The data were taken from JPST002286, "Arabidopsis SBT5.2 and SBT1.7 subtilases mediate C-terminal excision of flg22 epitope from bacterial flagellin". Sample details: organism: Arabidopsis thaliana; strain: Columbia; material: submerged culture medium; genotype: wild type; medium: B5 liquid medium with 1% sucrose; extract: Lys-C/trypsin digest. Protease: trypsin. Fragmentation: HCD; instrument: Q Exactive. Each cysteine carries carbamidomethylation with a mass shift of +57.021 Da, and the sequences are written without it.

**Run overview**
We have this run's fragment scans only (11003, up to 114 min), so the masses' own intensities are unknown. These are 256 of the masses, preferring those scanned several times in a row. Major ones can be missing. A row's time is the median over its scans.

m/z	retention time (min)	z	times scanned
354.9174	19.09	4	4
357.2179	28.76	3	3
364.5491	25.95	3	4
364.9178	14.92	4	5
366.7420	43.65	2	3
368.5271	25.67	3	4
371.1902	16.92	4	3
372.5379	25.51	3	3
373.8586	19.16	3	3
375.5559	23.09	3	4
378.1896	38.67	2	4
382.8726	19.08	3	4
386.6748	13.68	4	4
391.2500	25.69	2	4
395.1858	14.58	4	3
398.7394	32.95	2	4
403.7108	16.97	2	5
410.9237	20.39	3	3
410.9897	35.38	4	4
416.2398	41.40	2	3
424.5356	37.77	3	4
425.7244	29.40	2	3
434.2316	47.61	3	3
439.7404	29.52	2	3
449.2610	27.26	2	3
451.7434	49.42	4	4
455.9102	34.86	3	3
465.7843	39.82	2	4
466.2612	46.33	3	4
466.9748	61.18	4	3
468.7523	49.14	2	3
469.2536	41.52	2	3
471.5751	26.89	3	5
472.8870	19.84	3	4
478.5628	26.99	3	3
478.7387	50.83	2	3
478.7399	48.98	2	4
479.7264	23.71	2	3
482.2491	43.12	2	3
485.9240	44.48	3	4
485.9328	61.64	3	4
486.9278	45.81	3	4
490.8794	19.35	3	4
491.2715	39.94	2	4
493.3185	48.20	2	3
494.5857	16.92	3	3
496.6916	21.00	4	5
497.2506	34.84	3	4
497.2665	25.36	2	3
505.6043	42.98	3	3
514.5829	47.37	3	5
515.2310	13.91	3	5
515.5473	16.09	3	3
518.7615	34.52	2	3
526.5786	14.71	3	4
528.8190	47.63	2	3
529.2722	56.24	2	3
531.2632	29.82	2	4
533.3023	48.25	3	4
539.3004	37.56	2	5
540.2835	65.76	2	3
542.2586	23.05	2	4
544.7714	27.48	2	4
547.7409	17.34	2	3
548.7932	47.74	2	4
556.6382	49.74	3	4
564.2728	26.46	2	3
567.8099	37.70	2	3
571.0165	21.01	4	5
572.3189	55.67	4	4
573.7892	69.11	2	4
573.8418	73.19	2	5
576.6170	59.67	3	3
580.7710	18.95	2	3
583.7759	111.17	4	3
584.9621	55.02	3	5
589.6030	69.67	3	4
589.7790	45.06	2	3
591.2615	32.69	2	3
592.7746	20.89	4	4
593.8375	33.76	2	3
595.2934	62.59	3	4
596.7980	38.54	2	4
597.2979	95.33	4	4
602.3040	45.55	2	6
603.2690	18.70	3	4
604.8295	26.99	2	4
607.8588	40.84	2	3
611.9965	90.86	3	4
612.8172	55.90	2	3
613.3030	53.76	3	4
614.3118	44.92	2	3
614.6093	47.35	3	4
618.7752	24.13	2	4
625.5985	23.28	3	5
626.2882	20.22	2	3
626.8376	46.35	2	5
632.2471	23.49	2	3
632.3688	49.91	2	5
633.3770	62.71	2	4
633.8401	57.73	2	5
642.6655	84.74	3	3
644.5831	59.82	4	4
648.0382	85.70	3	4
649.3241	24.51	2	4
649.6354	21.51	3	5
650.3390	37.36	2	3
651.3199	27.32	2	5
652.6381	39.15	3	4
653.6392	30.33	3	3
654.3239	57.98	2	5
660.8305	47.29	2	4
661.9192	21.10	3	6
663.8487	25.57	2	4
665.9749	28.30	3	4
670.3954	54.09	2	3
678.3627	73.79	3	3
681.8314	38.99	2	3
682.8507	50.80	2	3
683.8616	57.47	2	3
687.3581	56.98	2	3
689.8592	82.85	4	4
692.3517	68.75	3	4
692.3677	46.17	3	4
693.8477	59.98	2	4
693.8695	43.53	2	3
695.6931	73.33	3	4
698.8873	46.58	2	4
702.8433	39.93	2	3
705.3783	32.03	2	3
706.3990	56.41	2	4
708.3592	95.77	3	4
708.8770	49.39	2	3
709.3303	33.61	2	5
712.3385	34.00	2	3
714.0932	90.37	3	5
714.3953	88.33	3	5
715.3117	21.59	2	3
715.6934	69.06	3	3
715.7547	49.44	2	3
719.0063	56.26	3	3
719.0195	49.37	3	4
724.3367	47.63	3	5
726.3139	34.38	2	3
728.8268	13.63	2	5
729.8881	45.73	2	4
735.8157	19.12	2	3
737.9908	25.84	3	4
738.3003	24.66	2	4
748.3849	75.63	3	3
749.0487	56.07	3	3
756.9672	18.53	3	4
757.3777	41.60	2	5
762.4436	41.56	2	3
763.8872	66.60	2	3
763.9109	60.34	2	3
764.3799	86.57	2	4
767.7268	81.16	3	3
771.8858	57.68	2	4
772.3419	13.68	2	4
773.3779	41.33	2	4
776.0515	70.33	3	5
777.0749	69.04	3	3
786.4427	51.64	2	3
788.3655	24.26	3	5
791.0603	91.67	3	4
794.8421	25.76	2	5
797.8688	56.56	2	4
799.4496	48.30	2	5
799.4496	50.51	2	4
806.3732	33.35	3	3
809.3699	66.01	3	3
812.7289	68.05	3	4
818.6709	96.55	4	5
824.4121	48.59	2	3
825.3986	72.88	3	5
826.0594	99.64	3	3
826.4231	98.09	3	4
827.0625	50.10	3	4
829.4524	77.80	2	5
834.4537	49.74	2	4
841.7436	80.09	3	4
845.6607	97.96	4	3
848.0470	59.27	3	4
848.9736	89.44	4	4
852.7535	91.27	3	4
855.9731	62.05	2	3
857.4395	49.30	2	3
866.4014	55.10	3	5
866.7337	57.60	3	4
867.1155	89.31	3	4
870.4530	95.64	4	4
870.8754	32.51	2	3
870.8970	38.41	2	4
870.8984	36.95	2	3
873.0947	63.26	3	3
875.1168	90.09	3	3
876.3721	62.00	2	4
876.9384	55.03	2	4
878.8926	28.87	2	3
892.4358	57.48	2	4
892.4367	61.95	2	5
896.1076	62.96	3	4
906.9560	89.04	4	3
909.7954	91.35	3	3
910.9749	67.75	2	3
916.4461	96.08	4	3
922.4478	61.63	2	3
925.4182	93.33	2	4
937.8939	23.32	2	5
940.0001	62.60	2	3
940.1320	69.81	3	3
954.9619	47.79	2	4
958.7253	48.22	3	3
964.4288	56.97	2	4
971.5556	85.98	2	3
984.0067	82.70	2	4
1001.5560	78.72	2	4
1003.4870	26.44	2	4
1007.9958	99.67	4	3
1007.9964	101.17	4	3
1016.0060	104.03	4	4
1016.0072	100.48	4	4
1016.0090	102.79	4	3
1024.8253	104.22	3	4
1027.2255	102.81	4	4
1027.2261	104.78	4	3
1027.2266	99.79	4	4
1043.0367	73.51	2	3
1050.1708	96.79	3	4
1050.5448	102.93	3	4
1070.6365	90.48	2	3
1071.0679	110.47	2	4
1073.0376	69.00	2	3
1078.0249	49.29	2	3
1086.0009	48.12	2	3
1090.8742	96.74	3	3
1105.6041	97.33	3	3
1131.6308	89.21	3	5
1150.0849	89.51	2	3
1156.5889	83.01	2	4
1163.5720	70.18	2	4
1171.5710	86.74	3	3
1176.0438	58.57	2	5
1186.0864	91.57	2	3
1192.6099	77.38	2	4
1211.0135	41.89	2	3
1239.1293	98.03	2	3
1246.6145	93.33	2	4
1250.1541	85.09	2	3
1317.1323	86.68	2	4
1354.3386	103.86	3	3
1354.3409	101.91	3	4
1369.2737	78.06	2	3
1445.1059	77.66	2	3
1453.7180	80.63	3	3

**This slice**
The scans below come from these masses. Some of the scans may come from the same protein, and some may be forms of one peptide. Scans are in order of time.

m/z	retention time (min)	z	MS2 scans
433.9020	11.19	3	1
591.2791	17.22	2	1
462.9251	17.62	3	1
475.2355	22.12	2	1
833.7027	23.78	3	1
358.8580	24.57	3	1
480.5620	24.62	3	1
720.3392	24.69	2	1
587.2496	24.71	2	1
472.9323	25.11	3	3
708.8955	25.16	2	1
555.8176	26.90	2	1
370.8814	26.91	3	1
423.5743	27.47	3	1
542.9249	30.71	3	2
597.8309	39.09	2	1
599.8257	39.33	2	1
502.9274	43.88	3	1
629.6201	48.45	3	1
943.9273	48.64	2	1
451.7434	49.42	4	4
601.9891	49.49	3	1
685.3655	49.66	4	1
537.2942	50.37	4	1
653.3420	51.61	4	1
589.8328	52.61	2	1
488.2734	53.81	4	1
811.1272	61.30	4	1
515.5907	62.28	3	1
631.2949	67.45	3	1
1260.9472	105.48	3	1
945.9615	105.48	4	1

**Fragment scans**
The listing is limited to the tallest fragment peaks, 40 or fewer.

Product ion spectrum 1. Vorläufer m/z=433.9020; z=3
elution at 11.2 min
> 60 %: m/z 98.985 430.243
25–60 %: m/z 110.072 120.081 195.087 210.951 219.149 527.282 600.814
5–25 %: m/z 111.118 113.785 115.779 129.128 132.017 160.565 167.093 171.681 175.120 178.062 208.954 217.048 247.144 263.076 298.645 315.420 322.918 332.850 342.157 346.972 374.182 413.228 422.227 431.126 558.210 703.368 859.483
Annotation:
y1 +R: 175.12
y8: 859.48
y8 2+: 430.24
y9 3+ +H: 332.85
y10 2+ +G: 527.28
y11 2+ +F: 600.81
b2 +VF: 247.14
a2: 219.15
int. GH-CO: 167.09
int. GH: 195.09
int. FGH: 342.16
imm(H): 110.07
imm(F): 120.08
Top hit: VFGHPASTATRR (probable, 90%)

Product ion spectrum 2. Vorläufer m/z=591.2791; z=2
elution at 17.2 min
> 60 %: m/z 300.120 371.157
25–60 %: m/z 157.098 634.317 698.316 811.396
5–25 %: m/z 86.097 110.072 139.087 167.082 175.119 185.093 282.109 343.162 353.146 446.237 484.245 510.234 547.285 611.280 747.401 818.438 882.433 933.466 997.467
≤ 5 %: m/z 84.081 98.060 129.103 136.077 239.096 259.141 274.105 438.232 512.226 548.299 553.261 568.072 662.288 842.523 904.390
Annotation: none
Top hit: no peptide assigned

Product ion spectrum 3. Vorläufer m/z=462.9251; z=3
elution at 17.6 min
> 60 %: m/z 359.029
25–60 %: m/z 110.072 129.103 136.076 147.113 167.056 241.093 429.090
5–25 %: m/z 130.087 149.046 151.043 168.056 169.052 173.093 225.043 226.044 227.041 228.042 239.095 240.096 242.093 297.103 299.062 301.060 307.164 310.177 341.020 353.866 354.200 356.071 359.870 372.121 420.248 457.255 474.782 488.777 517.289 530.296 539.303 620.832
Annotation:
y1 +K: 147.11
y2 +Y: 310.18
b5 2+: 307.16
b7 2+ +LL: 420.25
b8 2+ +H: 488.78
b9 2+ +T: 539.30
b10 2+ +Y: 620.83
y1-H2O: 129.10
y1-NH3: 130.09
b9-H2O 2+: 530.30
parent-NH3 3+: 457.26
imm(H): 110.07
imm(Y): 136.08
Top hit: RRANDLLHTYK (secure, 99%)

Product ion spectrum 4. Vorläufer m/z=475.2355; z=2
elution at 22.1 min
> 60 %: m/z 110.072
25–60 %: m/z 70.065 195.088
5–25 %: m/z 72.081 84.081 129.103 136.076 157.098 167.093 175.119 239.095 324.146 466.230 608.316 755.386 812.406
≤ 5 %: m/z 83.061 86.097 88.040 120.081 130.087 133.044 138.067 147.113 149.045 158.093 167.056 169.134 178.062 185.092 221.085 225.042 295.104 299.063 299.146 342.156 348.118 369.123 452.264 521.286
Annotation:
y1 +R: 175.12
y5: 521.29
y6 +S: 608.32
y7 +F: 755.39
y8 +G: 812.41
b2 +HG: 195.09
b3 +F: 342.16
y1-NH3: 158.09
b3-H2O: 324.15
a2: 167.09
parent-H2O 2+: 466.23
imm(H): 110.07
imm(F): 120.08
Top hit: HGFSGFAAR (secure, 99%)

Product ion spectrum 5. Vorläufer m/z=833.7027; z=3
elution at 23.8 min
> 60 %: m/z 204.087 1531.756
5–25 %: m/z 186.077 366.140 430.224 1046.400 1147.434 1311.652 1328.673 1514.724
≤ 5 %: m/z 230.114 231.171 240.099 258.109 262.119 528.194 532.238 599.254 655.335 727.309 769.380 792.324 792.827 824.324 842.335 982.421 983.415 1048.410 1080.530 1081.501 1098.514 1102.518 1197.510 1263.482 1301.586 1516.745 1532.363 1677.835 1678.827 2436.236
Annotation: none
Top hit: not identified
Seems to contain ions of: QEFNTGM(+15.99)DQCYEK [z=2] - b2 258.11, y4 599.25, y5 727.31, b7 824.32, y6 842.34, y9 1147.43

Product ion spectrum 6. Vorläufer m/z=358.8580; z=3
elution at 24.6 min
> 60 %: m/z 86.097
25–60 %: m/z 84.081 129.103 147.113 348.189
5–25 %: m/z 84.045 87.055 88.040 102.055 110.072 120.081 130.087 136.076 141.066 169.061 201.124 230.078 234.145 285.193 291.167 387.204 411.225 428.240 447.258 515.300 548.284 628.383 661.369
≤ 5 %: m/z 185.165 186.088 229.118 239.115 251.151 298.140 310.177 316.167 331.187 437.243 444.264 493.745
Annotation:
y1 +K: 147.11
y2 +Y: 310.18
y3 +T: 411.23
y4 +H: 548.28
y5 +L: 661.37
y5 2+: 331.19
b2 +AN: 186.09
y1-H2O: 129.10
y1-NH3: 130.09
b2-NH3: 169.06
int. DL-CO: 201.12
int. DL: 229.12
int. ND: 230.08
int. HT: 239.12
int. LH: 251.15
imm(K-NH3): 84.08
imm(L/I): 86.10
imm(N): 87.06
imm(D): 88.04
imm(H): 110.07
imm(Y): 136.08
Top hit: ANDLLHTYK (secure, 99%)
Apparently also in the isolation window: KPFAAIVGGSK [z=3] - y2 234.15, y3 291.17, y4 348.19, b4 444.26, y5 447.26, b5 515.30, b6 628.38

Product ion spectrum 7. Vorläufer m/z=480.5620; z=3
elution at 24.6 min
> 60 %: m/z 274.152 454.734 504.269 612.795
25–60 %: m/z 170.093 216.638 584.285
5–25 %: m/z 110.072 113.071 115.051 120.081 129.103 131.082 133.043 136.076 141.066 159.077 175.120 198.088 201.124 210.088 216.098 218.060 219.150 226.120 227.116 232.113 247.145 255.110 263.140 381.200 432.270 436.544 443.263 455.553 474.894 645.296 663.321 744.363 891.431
Annotation:
y1 +R: 175.12
y3 +RT: 432.27
y3 2+: 216.64
y4 2+ +D: 274.15
y6 2+ +VD: 381.20
y7 2+ +F: 454.73
y8 2+ +V: 504.27
y9 2+ +C: 584.29
y10 2+ +G: 612.80
y11 2+ +T: 663.32
b2 +GG: 115.05
b3 +T: 216.10
y5-NH3: 645.30
y6-NH3: 744.36
y7-NH3: 891.43
b3-H2O: 198.09
b4-H2O: 255.11
int. GT-CO: 131.08
int. GT-H2O: 141.07
int. GT: 159.08
int. GC: 218.06
int. VF-CO: 219.15
int. VF: 247.15
imm(F): 120.08
imm(C(cam)): 133.04
Top hit: GGTGCVFVDDRTR (secure, 99%)

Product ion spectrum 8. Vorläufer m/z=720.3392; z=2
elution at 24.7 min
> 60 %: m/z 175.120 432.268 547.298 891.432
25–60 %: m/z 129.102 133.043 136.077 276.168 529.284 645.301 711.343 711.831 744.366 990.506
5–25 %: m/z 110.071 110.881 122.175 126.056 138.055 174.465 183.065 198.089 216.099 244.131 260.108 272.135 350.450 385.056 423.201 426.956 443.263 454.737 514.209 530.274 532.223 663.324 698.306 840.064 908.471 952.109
Same neutral mass as scan 7, at another charge and at about the same time. Shared peaks include that scan's b3, y1, y3, y7 2+ and y11 2+.
Annotation:
y1 +R: 175.12
y2 +T: 276.17
y3 +R: 432.27
y4 +D: 547.30
y7 +FVD: 908.47
y7 2+: 454.74
y11 2+: 663.32
b3 +GGT: 216.10
b6 +GCV: 532.22
y4-H2O: 529.28
y4-NH3: 530.27
y5-NH3: 645.30
y6-NH3: 744.37
y7-NH3: 891.43
y8-NH3: 990.51
b3-H2O: 198.09
b6-H2O: 514.21
parent-H2O 2+: 711.34
parent-NH3 2+: 711.83
int. CV: 260.11
int. DR: 272.14
imm(C(cam)): 133.04
Top hit: GGTGCVFVDDRTR (secure, 99%)

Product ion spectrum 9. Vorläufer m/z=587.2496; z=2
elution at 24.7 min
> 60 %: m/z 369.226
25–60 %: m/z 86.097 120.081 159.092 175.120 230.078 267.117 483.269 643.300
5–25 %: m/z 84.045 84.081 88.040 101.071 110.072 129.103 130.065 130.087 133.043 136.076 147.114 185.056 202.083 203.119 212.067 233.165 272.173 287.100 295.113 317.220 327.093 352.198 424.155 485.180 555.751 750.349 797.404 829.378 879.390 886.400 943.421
Annotation:
y1 +K: 147.11
y3 +GL: 317.22
y7: 750.35
y8 +E: 879.39
b2 +M(+15.99)F: 295.11
b3 +E: 424.16
y1-H2O: 129.10
y1-NH3: 130.09
a2: 267.12
imm(E-H2O): 84.05
imm(K-NH3): 84.08
imm(L/I): 86.10
imm(D): 88.04
imm(F): 120.08
imm(C(cam)): 133.04
Top hit: M(+15.99)FESACDGLK (probable, 90%)

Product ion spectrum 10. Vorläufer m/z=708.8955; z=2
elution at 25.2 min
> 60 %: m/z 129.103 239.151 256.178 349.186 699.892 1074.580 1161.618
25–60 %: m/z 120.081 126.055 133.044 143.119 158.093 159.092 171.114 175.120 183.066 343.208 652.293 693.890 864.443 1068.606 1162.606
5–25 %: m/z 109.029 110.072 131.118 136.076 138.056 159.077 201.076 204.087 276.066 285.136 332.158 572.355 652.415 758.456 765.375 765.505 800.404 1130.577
Annotation:
y1 +R: 175.12
y3 +SS: 349.19
y6 +SSE: 652.29
y7 +I: 765.38
y8 +V: 864.44
y10 +PI: 1074.58
y11 +S: 1161.62
b2 +VR: 256.18
b3 +S: 343.21
b6 +PIV: 652.42
b7 +I: 765.51
b10 +SSE: 1068.61
y1-NH3: 158.09
y3-NH3: 332.16
b2-NH3: 239.15
parent-H2O 2+: 699.89
Top hit: VRSPIVISSESSR (secure, 99%)

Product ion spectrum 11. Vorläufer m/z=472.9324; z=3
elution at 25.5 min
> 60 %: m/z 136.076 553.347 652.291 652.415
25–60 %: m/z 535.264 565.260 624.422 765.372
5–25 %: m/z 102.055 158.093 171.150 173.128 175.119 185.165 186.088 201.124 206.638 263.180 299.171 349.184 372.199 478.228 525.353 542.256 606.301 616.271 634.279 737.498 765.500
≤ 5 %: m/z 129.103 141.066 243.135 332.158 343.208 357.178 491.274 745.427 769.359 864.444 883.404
Same neutral mass as scan 10, in a different charge state and at about the same time. Shared peaks include that scan's b3, b6, b7, y1, y3, y6, y7 and y8.
Annotation:
y1 +R: 175.12
y3 +SS: 349.18
y4 +E: 478.23
y5 +S: 565.26
y6 +S: 652.29
y7 +I: 765.37
y8 +V: 864.44
b3 +VRS: 343.21
b5 +PI: 553.35
b6 +V: 652.42
b7 +I: 765.50
y1-NH3: 158.09
y3-NH3: 332.16
y6-H2O: 634.28
a5: 525.35
a6: 624.42
int. IS-CO: 173.13
int. IS: 201.12
imm(E): 102.06
Top hit: VRSPIVISSESSR (secure, 99%)

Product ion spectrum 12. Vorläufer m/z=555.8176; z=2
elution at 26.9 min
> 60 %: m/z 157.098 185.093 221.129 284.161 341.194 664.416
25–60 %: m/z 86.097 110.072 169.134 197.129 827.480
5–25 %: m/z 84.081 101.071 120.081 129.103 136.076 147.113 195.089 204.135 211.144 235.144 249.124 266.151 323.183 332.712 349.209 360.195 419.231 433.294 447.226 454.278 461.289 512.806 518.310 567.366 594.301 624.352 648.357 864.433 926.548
Annotation:
y1 +K: 147.11
y2 +G: 204.14
y3 +H: 341.19
y4 +I: 454.28
y5 +L: 567.37
y6 +P: 664.42
y6 2+: 332.71
y7 +Y: 827.48
y8 +V: 926.55
b2 +SP: 185.09
b3 +V: 284.16
b4 +Y: 447.23
y1-H2O: 129.10
y3-H2O: 323.18
b3-H2O: 266.15
a2: 157.10
a4: 419.23
int. PV-CO: 169.13
int. HG: 195.09
int. PV: 197.13
int. PL: 211.14
int. PVY: 360.20
int. PLIH: 461.29
int. PLIHG: 518.31
imm(K-NH3): 84.08
imm(L/I): 86.10
imm(H): 110.07
imm(Y): 136.08
Top hit: SPVYPLIHGK (secure, 99%)

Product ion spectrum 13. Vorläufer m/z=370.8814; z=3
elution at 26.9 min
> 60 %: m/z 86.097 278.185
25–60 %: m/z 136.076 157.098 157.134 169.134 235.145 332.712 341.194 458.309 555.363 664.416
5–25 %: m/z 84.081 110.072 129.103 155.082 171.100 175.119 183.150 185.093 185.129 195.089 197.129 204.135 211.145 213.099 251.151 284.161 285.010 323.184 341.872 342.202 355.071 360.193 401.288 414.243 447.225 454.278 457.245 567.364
The same neutral mass as scan 12, at another charge and at about the same time. The peaks in common include scan 12's b3, b4, y2, y3, y4, y5, y6 and y6 2+.
Annotation:
y2 +GK: 204.14
y3 +H: 341.19
y3 2+: 171.10
y4 +I: 454.28
y5 +L: 567.36
y6 +P: 664.42
y6 2+: 332.71
y7 2+ +Y: 414.24
y9 3+ +PV: 341.87
b2 +SP: 185.09
b3 +V: 284.16
b4 +Y: 447.23
y1-H2O: 129.10
y3-H2O: 323.18
a2: 157.10
int. PV-CO: 169.13
int. PL-CO: 183.15
int. HG: 195.09
int. PV: 197.13
int. PL: 211.15
int. IH: 251.15
int. PVY: 360.19
int. PVYP: 457.25
imm(K-NH3): 84.08
imm(L/I): 86.10
imm(H): 110.07
imm(Y): 136.08
Top hit: SPVYPLIHGK (secure, 99%)

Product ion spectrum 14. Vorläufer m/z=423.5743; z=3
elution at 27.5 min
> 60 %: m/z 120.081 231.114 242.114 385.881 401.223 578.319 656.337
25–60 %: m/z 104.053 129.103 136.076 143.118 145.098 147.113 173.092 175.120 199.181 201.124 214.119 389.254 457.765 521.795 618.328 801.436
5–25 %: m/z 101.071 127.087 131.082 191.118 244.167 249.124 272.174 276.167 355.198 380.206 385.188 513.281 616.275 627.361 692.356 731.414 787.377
Annotation: none
Top hit: no peptide assigned

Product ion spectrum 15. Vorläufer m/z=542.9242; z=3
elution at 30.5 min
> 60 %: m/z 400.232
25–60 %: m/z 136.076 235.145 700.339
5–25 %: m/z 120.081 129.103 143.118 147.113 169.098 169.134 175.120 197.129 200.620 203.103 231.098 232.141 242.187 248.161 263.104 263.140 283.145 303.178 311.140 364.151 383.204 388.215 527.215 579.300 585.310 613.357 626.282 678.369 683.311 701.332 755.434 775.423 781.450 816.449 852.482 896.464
Annotation: none
Top hit: none found
Seems to contain ions of: KEEILPAAPVTTETK [z=3] - y1 147.11, y2 248.16, y5 579.30, b5 613.36, y6 678.37, y7 775.42, b7 781.45, b8 852.48

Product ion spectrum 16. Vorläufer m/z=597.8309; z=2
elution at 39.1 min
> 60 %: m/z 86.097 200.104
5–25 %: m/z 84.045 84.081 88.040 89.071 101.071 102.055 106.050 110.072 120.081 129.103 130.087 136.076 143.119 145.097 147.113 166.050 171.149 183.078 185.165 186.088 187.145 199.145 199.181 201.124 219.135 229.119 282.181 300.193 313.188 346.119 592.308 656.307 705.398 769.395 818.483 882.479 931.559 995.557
Annotation:
y1 +K: 147.11
y5: 656.31
y6 +I: 769.40
y7 +L: 882.48
y8 +I: 995.56
b2 +AQ: 200.10
b3 +I: 313.19
y1-H2O: 129.10
y1-NH3: 130.09
y5-CH4SO: 592.31
y6-CH4SO: 705.40
y7-CH4SO: 818.48
y8-CH4SO: 931.56
b2-NH3: 183.08
imm(Q-NH3): 84.05
imm(K-NH3): 84.08
imm(L/I): 86.10
imm(Q): 101.07
imm(F): 120.08
Top hit: AQILINTM(+15.99)FK (secure, 99%)

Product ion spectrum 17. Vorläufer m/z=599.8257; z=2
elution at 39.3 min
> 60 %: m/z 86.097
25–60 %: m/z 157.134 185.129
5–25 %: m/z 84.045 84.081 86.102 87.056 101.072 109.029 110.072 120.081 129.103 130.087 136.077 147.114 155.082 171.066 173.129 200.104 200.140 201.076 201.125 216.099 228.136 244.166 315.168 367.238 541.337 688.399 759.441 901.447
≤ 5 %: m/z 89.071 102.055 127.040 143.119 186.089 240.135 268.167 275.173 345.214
Annotation:
y1 +K: 147.11
y2 +P: 244.17
y3 +T: 345.21
y5 +PV: 541.34
y8 +NMD: 901.45
b2 +IA: 185.13
y1-H2O: 129.10
y1-NH3: 130.09
a2: 157.13
int. VT-CO: 173.13
int. IN-CO: 200.14
int. VT: 201.13
int. IN: 228.14
imm(K-NH3): 84.08
imm(L/I): 86.10
imm(N): 87.06
Top hit: IAINMDPVTPK (secure, 99%)

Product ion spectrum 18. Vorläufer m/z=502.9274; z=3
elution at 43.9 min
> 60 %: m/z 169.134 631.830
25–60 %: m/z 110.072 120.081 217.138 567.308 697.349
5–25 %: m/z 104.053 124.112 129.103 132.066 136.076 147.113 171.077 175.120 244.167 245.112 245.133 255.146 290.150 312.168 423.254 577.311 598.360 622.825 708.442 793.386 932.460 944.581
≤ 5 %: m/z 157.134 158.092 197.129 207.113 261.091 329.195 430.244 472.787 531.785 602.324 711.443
Annotation:
y1 +R: 175.12
y3 +GP: 329.20
y4 +T: 430.24
y5 +F: 577.31
y7 +SE: 793.39
y9 2+ +LR: 531.79
y10 2+ +A: 567.31
y11 2+ +E: 631.83
y12 2+ +M: 697.35
b2 +LM: 245.13
y1-NH3: 158.09
y2-NH3: 255.15
y3-NH3: 312.17
y4-NH3 2+: 207.11
y8-NH3: 932.46
y11-H2O 2+: 622.83
a2: 217.14
int. ME: 261.09
imm(M): 104.05
imm(F): 120.08
Top hit: LMEALRSEFTGPR (secure, 99%)

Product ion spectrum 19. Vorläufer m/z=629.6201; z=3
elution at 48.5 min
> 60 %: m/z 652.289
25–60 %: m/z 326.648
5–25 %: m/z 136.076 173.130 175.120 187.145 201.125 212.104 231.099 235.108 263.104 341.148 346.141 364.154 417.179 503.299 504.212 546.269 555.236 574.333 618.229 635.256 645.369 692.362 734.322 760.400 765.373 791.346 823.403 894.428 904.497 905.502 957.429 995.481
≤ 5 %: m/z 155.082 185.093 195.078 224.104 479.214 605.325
Annotation:
y1 +R: 175.12
y4 +GYC: 555.24
y5 +P: 652.29
y5 2+: 326.65
y6 +L: 765.37
y7 +E: 894.43
y8 +T: 995.48
b2 +NP: 212.10
b3 +E: 341.15
b4 +Y: 504.21
b5 +M: 635.26
b6 +V: 734.32
b7 +G: 791.35
b2-NH3: 195.08
b5-NH3: 618.23
int. PG: 155.08
int. TE: 231.10
imm(Y): 136.08
Top hit: NPEYMVGTTELPGYCR (secure, 99%)

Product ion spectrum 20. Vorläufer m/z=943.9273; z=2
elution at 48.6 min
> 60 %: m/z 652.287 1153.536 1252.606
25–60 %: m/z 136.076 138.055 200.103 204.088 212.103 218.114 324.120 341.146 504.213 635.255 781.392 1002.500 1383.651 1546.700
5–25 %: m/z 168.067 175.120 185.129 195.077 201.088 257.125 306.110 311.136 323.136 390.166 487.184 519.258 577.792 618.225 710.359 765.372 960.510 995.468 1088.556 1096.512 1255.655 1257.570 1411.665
The same neutral mass as scan 19, in a different charge state and at about the same time. Recurring here: that scan's b2, b3, b4, b5, y1, y5, y6 and y8.
Annotation:
y1 +R: 175.12
y5: 652.29
y6 +L: 765.37
y8 +TE: 995.47
y9 +T: 1096.51
y10 +G: 1153.54
y11 +V: 1252.61
y12 +M: 1383.65
y13 +Y: 1546.70
b2 +NP: 212.10
b3 +E: 341.15
b4 +Y: 504.21
b5 +M: 635.26
b2-NH3: 195.08
b3-H2O: 323.14
b3-NH3: 324.12
b4-NH3: 487.18
b5-NH3: 618.23
int. PEY: 390.17
imm(Y): 136.08
Top hit: NPEYMVGTTELPGYCR (secure, 99%)

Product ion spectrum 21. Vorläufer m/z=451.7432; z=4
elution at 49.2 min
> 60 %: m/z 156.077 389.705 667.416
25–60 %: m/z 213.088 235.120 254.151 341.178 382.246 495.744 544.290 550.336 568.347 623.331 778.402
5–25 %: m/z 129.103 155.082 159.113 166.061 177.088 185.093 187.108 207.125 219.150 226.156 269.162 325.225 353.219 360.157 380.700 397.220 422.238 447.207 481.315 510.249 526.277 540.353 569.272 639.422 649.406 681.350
Annotation:
y1 +H: 156.08
y2 +L: 269.16
y3 +Q: 397.22
y4 +F: 544.29
y5 +H: 681.35
y5 2+: 341.18
y6 +P: 778.40
y6 2+: 389.71
y8 2+ +PD: 495.74
b2 +KP: 226.16
b4 +GV: 382.25
b5 +V: 481.32
b6 +S: 568.35
b7 +V: 667.42
y4-H2O: 526.28
b6-H2O: 550.34
b7-H2O: 649.41
a6: 540.35
a7: 639.42
int. PG: 155.08
int. VS-CO: 159.11
int. PD-CO: 185.09
int. VS: 187.11
int. PH-CO: 207.13
int. PD: 213.09
int. PH: 235.12
int. PGV: 254.15
int. PGVV: 353.22
int. FPD: 360.16
int. PHFQ: 510.25
int. PHFQL: 623.33
Top hit: KPGVVSVFPDPHFQLH (secure, 99%)

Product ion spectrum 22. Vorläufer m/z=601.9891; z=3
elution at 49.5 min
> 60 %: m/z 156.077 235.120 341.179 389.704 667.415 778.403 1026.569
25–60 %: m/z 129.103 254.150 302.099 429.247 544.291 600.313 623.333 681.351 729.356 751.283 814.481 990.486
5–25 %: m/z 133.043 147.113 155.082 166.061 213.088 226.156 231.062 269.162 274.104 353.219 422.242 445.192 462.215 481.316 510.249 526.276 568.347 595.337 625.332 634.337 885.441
The same neutral mass as scan 21, at another charge and at about the same time. Shared peaks include scan 21's b7, y1, y2, y4, y5, y5 2+, y6 and y6 2+.
Annotation:
y1 +H: 156.08
y2 +L: 269.16
y4 +FQ: 544.29
y5 +H: 681.35
y5 2+: 341.18
y6 +P: 778.40
y6 2+: 389.70
y8 +PD: 990.49
b2 +KP: 226.16
b5 +GVV: 481.32
b6 +S: 568.35
b7 +V: 667.42
b8 +F: 814.48
b10 +PD: 1026.57
y4-H2O: 526.28
int. PG: 155.08
int. PD: 213.09
int. PH: 235.12
int. PGV: 254.15
int. PGVV: 353.22
int. PHFQ: 510.25
int. PHFQL: 623.33
Top hit: KPGVVSVFPDPHFQLH (secure, 99%)

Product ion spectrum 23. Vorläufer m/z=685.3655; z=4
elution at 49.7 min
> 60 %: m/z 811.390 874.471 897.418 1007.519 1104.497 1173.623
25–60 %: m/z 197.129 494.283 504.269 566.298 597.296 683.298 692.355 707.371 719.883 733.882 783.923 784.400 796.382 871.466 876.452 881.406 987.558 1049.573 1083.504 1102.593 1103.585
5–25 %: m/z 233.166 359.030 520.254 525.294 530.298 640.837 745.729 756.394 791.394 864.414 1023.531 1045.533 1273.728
Annotation:
y5: 530.30
y8 +TSR: 874.47
y9 +I: 987.56
y9 2+: 494.28
y10 +D: 1102.59
y11 +A: 1173.62
y20 3+: 745.73
b8: 1023.53
b11 2+ +VSA: 640.84
b12 2+ +W: 733.88
b15 2+ +VAD: 876.45
y7-NH3: 756.39
Top hit: KLFDERPHVSAWVADITSRPSAQK (probable, 90%)

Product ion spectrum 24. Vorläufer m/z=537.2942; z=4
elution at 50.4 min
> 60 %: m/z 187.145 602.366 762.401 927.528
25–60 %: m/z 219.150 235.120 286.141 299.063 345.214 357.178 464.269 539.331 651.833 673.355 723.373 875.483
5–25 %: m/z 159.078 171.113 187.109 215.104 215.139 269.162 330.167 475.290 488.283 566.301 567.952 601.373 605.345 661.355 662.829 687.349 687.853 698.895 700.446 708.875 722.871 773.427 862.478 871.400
Annotation:
y4: 475.29
y6 +AD: 661.36
y7 +T: 762.40
y8 +L: 875.48
a2: 219.15
Top hit: FVPHVTVAVSAYLTADEAKK (uncertain, 60%)

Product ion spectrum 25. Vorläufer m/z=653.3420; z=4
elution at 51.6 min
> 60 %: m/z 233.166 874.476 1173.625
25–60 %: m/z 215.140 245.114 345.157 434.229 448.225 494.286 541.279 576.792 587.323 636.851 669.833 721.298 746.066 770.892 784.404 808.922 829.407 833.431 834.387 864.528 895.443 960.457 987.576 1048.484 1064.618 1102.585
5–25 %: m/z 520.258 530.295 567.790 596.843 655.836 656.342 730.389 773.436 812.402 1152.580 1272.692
Against scan 23, this peptide measures about 128.09 Da lighter. Shared peaks include scan 23's y5, y8, y9, y9 2+, y10 and y11. Moved by the same mass, divided by the ion's charge: that scan's b8 to 895.44 (b7 here), b11 2+ to 576.79 (b10 2+ here), b12 2+ to 669.83 (b11 2+ here), b15 2+ to 812.40 (b14 2+ here).
Annotation:
y5: 530.30
y7 +SR: 773.44
y8 +T: 874.48
y9 +I: 987.58
y9 2+: 494.29
y10 +D: 1102.59
y11 +A: 1173.63
y11 2+: 587.32
y12 +V: 1272.69
y12 2+: 636.85
y15 2+ +SAW: 808.92
b7: 895.44
b7 2+: 448.23
b9 2+ +VS: 541.28
b10 +A: 1152.58
b10 2+: 576.79
b11 2+ +W: 669.83
b14 2+ +VAD: 812.40
b10-H2O 2+: 567.79
a2: 233.17
int. IT: 215.14
int. SAW: 345.16
Top hit: LFDERPHVSAWVADITSRPSAQK (secure, 99%)

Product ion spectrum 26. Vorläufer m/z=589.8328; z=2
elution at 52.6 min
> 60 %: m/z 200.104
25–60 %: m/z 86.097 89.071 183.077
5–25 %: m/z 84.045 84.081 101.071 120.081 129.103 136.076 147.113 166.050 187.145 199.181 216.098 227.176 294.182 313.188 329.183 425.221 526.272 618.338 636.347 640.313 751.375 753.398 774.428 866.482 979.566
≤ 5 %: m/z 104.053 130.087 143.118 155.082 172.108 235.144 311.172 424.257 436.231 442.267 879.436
Compared with scan 16, this peptide measures about 16.00 Da lighter. Recurring here: scan 16's b2, b3 and y1. Shifted by that mass: that scan's y5 to 640.31, y6 to 753.40, y7 to 866.48, y8 to 979.57.
Annotation:
y1 +K: 147.11
y2 +F: 294.18
y3 +M: 425.22
y4 +T: 526.27
y5 +N: 640.31
y6 +I: 753.40
y7 +L: 866.48
y8 +I: 979.57
b2 +AQ: 200.10
b3 +I: 313.19
y1-H2O: 129.10
y1-NH3: 130.09
b2-NH3: 183.08
a2: 172.11
int. IL-CO: 199.18
int. NT: 216.10
int. IL: 227.18
int. INT-H2O: 311.17
int. INT: 329.18
int. LINT: 442.27
imm(Q-NH3): 84.05
imm(K-NH3): 84.08
imm(L/I): 86.10
imm(Q): 101.07
imm(M): 104.05
imm(F): 120.08
Top hit: AQILINTMFK (secure, 99%)

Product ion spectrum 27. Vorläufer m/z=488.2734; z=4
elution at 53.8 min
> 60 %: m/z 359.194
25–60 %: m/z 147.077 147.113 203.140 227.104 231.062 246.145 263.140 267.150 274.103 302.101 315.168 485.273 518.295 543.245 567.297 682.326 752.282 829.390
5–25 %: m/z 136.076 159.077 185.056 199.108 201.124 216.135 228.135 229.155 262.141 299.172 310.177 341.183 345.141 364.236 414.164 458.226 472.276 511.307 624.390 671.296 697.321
Annotation:
y1 +K: 147.11
y2 +D: 262.14
y3 +P: 359.19
y4 +I: 472.28
b2 +SK: 216.14
b6 2+: 315.17
y3-H2O: 341.18
b2-NH3: 199.11
int. IHI: 364.24
int. LFIH: 511.31
Top hit: SKLDGQPELFIHIIPDK (probable, 90%)

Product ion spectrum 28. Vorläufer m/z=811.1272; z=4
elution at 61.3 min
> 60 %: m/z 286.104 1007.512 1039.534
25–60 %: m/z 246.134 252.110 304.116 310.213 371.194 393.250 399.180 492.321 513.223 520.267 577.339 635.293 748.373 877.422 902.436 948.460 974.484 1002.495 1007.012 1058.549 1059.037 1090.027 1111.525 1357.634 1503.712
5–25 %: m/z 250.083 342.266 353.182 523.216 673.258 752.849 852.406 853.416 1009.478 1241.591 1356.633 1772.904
Annotation:
y5: 635.29
y6 +L: 748.37
y7 +E: 877.42
y8 +A: 948.46
y9 +Y: 1111.53
y18 2+: 1090.03
b2 +NH: 252.11
b3 +F: 399.18
b4 +N: 513.22
b5 +C: 673.26
y23-NH3 2+: 1356.63
b9-H2O 2+: 523.22
Top hit: NHFNCSTTTPYM(+15.99)PHLSLLYAELTEEEK (probable, 90%)
Apparently also in the isolation window: ESSIPLVTVFDSDPNNHPYVAK [z=3] - b3 304.12, y5 577.34, y9 1039.53, y11 1241.59

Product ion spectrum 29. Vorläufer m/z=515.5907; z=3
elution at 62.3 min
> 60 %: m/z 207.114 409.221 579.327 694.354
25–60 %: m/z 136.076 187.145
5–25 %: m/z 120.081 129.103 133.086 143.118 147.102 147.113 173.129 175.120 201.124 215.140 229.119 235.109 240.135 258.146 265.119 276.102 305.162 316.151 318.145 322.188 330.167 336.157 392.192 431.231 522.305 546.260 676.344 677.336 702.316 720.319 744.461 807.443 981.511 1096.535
Annotation:
y1 +R: 175.12
y2 +F: 322.19
y3 +S: 409.22
y4 +L: 522.31
y5 +G: 579.33
y6 +D: 694.35
y7 +L: 807.44
y9 +SS: 981.51
y10 +D: 1096.54
b2 +AY: 235.11
b3 +T: 336.16
y2-NH3: 305.16
y3-NH3: 392.19
y6-H2O: 676.34
b3-H2O: 318.15
b4-H2O: 431.23
b5-H2O: 546.26
b7-H2O: 720.32
a2: 207.11
int. SL-CO: 173.13
int. TL-CO: 187.15
int. SL: 201.12
int. TL: 215.14
int. LD: 229.12
int. GLS-H2O: 240.14
int. GLS: 258.15
int. YT: 265.12
int. LDS: 316.15
int. TLD: 330.17
imm(F): 120.08
imm(Y): 136.08
Top hit: AYTLDSSLDGLSFR (secure, 99%)

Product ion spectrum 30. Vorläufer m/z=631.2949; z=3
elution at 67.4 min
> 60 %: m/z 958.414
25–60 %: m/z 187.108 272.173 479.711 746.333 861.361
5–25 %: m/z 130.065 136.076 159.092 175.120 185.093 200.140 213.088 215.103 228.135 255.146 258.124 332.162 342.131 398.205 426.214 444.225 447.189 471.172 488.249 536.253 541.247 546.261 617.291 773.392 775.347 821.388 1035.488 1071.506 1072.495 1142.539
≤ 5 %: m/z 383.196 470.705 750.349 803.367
Annotation:
y1 +R: 175.12
y2 +P: 272.17
y4 +SE: 488.25
y5 +E: 617.29
y6 +E: 746.33
y7 +D: 861.36
y8 +P: 958.41
y8 2+: 479.71
y9 +L: 1071.51
y9 2+: 536.25
y10 +A: 1142.54
b2 +DV: 215.10
b6: 750.35
b7 +A: 821.39
y2-NH3: 255.15
y8-H2O 2+: 470.71
b4-H2O: 447.19
b5-H2O: 546.26
b7-H2O: 803.37
a2: 187.11
int. PD-CO: 185.09
int. PD: 213.09
int. WA: 258.12
int. PDE: 342.13
int. SVWA: 444.23
int. PDEE: 471.17
imm(Y): 136.08
imm(W): 159.09
Top hit: DVYSVWALPDEESEPR (secure, 99%)

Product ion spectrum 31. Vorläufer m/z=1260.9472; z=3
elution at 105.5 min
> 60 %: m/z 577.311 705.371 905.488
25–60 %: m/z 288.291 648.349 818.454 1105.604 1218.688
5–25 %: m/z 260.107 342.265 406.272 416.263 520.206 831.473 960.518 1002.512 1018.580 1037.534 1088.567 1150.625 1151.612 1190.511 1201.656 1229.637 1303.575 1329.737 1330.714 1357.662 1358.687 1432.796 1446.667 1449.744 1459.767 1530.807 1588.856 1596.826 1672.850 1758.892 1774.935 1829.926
Annotation:
y5: 577.31
y6 +A: 648.35
y7 +G: 705.37
y8 +L: 818.45
y9 +S: 905.49
y10 +L: 1018.58
y11 +S: 1105.60
y12 +L: 1218.69
y14 +DV: 1432.80
y18: 1774.94
b2 +VC: 260.11
b13: 1303.58
y12-NH3: 1201.66
Top hit: VCNPGGCTGSSILAAFDDAIADGVDVLSLSLGAPAYAR (probable, 90%)

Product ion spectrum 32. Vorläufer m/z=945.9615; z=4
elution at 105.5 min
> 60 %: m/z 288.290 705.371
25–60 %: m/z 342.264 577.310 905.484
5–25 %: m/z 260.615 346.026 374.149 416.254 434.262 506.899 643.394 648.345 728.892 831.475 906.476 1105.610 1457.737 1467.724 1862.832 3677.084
Same neutral mass as scan 31, in a different charge state and at about the same time. Shared peaks include scan 31's y5, y6, y7, y9 and y11.
Annotation:
y5: 577.31
y6 +A: 648.35
y7 +G: 705.37
y9 +SL: 905.48
y11 +SL: 1105.61
b3 +VCN: 374.15
Top hit: VCNPGGCTGSSILAAFDDAIADGVDVLSLSLGAPAYAR (uncertain, 60%)

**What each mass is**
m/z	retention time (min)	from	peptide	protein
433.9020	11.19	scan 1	VFGHPASTATRR	GSTF6 (or a close relative)
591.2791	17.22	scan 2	unknown	-
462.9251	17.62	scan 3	RRANDLLHTYK	CRSP
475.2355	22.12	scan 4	HGFSGFAAR	CRSP (or a close relative)
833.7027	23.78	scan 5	unknown	-
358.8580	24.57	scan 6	ANDLLHTYK	CRSP
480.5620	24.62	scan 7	GGTGCVFVDDRTR	CRSP
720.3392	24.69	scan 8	GGTGCVFVDDRTR	CRSP
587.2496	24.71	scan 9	M(+15.99)FESACDGLK	At4g18930
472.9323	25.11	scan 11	VRSPIVISSESSR	CRSP
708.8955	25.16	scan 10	VRSPIVISSESSR	CRSP
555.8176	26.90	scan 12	SPVYPLIHGK	CRSP
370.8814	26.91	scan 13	SPVYPLIHGK	CRSP
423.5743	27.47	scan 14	unknown	-
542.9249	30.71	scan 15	unknown	-
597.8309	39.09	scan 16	AQILINTM(+15.99)FK	CRSP
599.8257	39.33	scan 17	IAINMDPVTPK	PER35
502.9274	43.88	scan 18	LMEALRSEFTGPR	At4g18930
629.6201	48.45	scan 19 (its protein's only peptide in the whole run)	NPEYMVGTTELPGYCR	P4H4 (rests on one peptide)
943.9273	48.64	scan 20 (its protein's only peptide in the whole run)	NPEYMVGTTELPGYCR	P4H4 (rests on one peptide)
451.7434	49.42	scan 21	KPGVVSVFPDPHFQLH	CRSP
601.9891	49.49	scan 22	KPGVVSVFPDPHFQLH	CRSP
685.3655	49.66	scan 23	KLFDERPHVSAWVADITSRPSAQK	GSTF6
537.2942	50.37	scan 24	FVPHVTVAVSAYLTADEAKK (uncertain)	At4g18930, if the peptide is right
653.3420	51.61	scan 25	LFDERPHVSAWVADITSRPSAQK	GSTF6
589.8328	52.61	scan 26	AQILINTMFK	CRSP
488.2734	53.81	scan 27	SKLDGQPELFIHIIPDK	HSP90-2 (or a close relative)
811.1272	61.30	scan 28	NHFNCSTTTPYM(+15.99)PHLSLLYAELTEEEK	At4g18930
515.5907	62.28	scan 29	AYTLDSSLDGLSFR	At4g18930
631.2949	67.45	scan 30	DVYSVWALPDEESEPR	At4g18930
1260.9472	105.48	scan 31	VCNPGGCTGSSILAAFDDAIADGVDVLSLSLGAPAYAR	CRSP
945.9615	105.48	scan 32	VCNPGGCTGSSILAAFDDAIADGVDVLSLSLGAPAYAR (uncertain)	CRSP, if the peptide is right

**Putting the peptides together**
- Scans 1, 23 and 25: 3 peptides of Glutathione S-transferase F6 (GSTF6, P42760, Arabidopsis thaliana). These scans cover residues 6-17 and 183-206 of its 208 residues. 1 of the peptides could also come from a close relative.
- Scans 3, 4, 6, 7, 8, 10, 11, 12, 13, 16, 21, 22, 26 and 31: 9 peptides of CO(2)-response secreted protease (CRSP, Q9LNU1, Arabidopsis thaliana). These scans cover residues 52-81, 93-108, 250-287, 367-376, 428-440 and 755-767 of its 769 residues. 1 of the peptides could also come from a close relative. Scan 32 may belong here too.
- Scans 9, 18, 28, 29 and 30: 5 peptides of Cyclic phosphodiesterase (At4g18930, O04147, Arabidopsis thaliana). These scans cover residues 7-22, 26-38, 59-68, 106-132 and 139-152 of its 181 residues. Scan 24 may belong here too.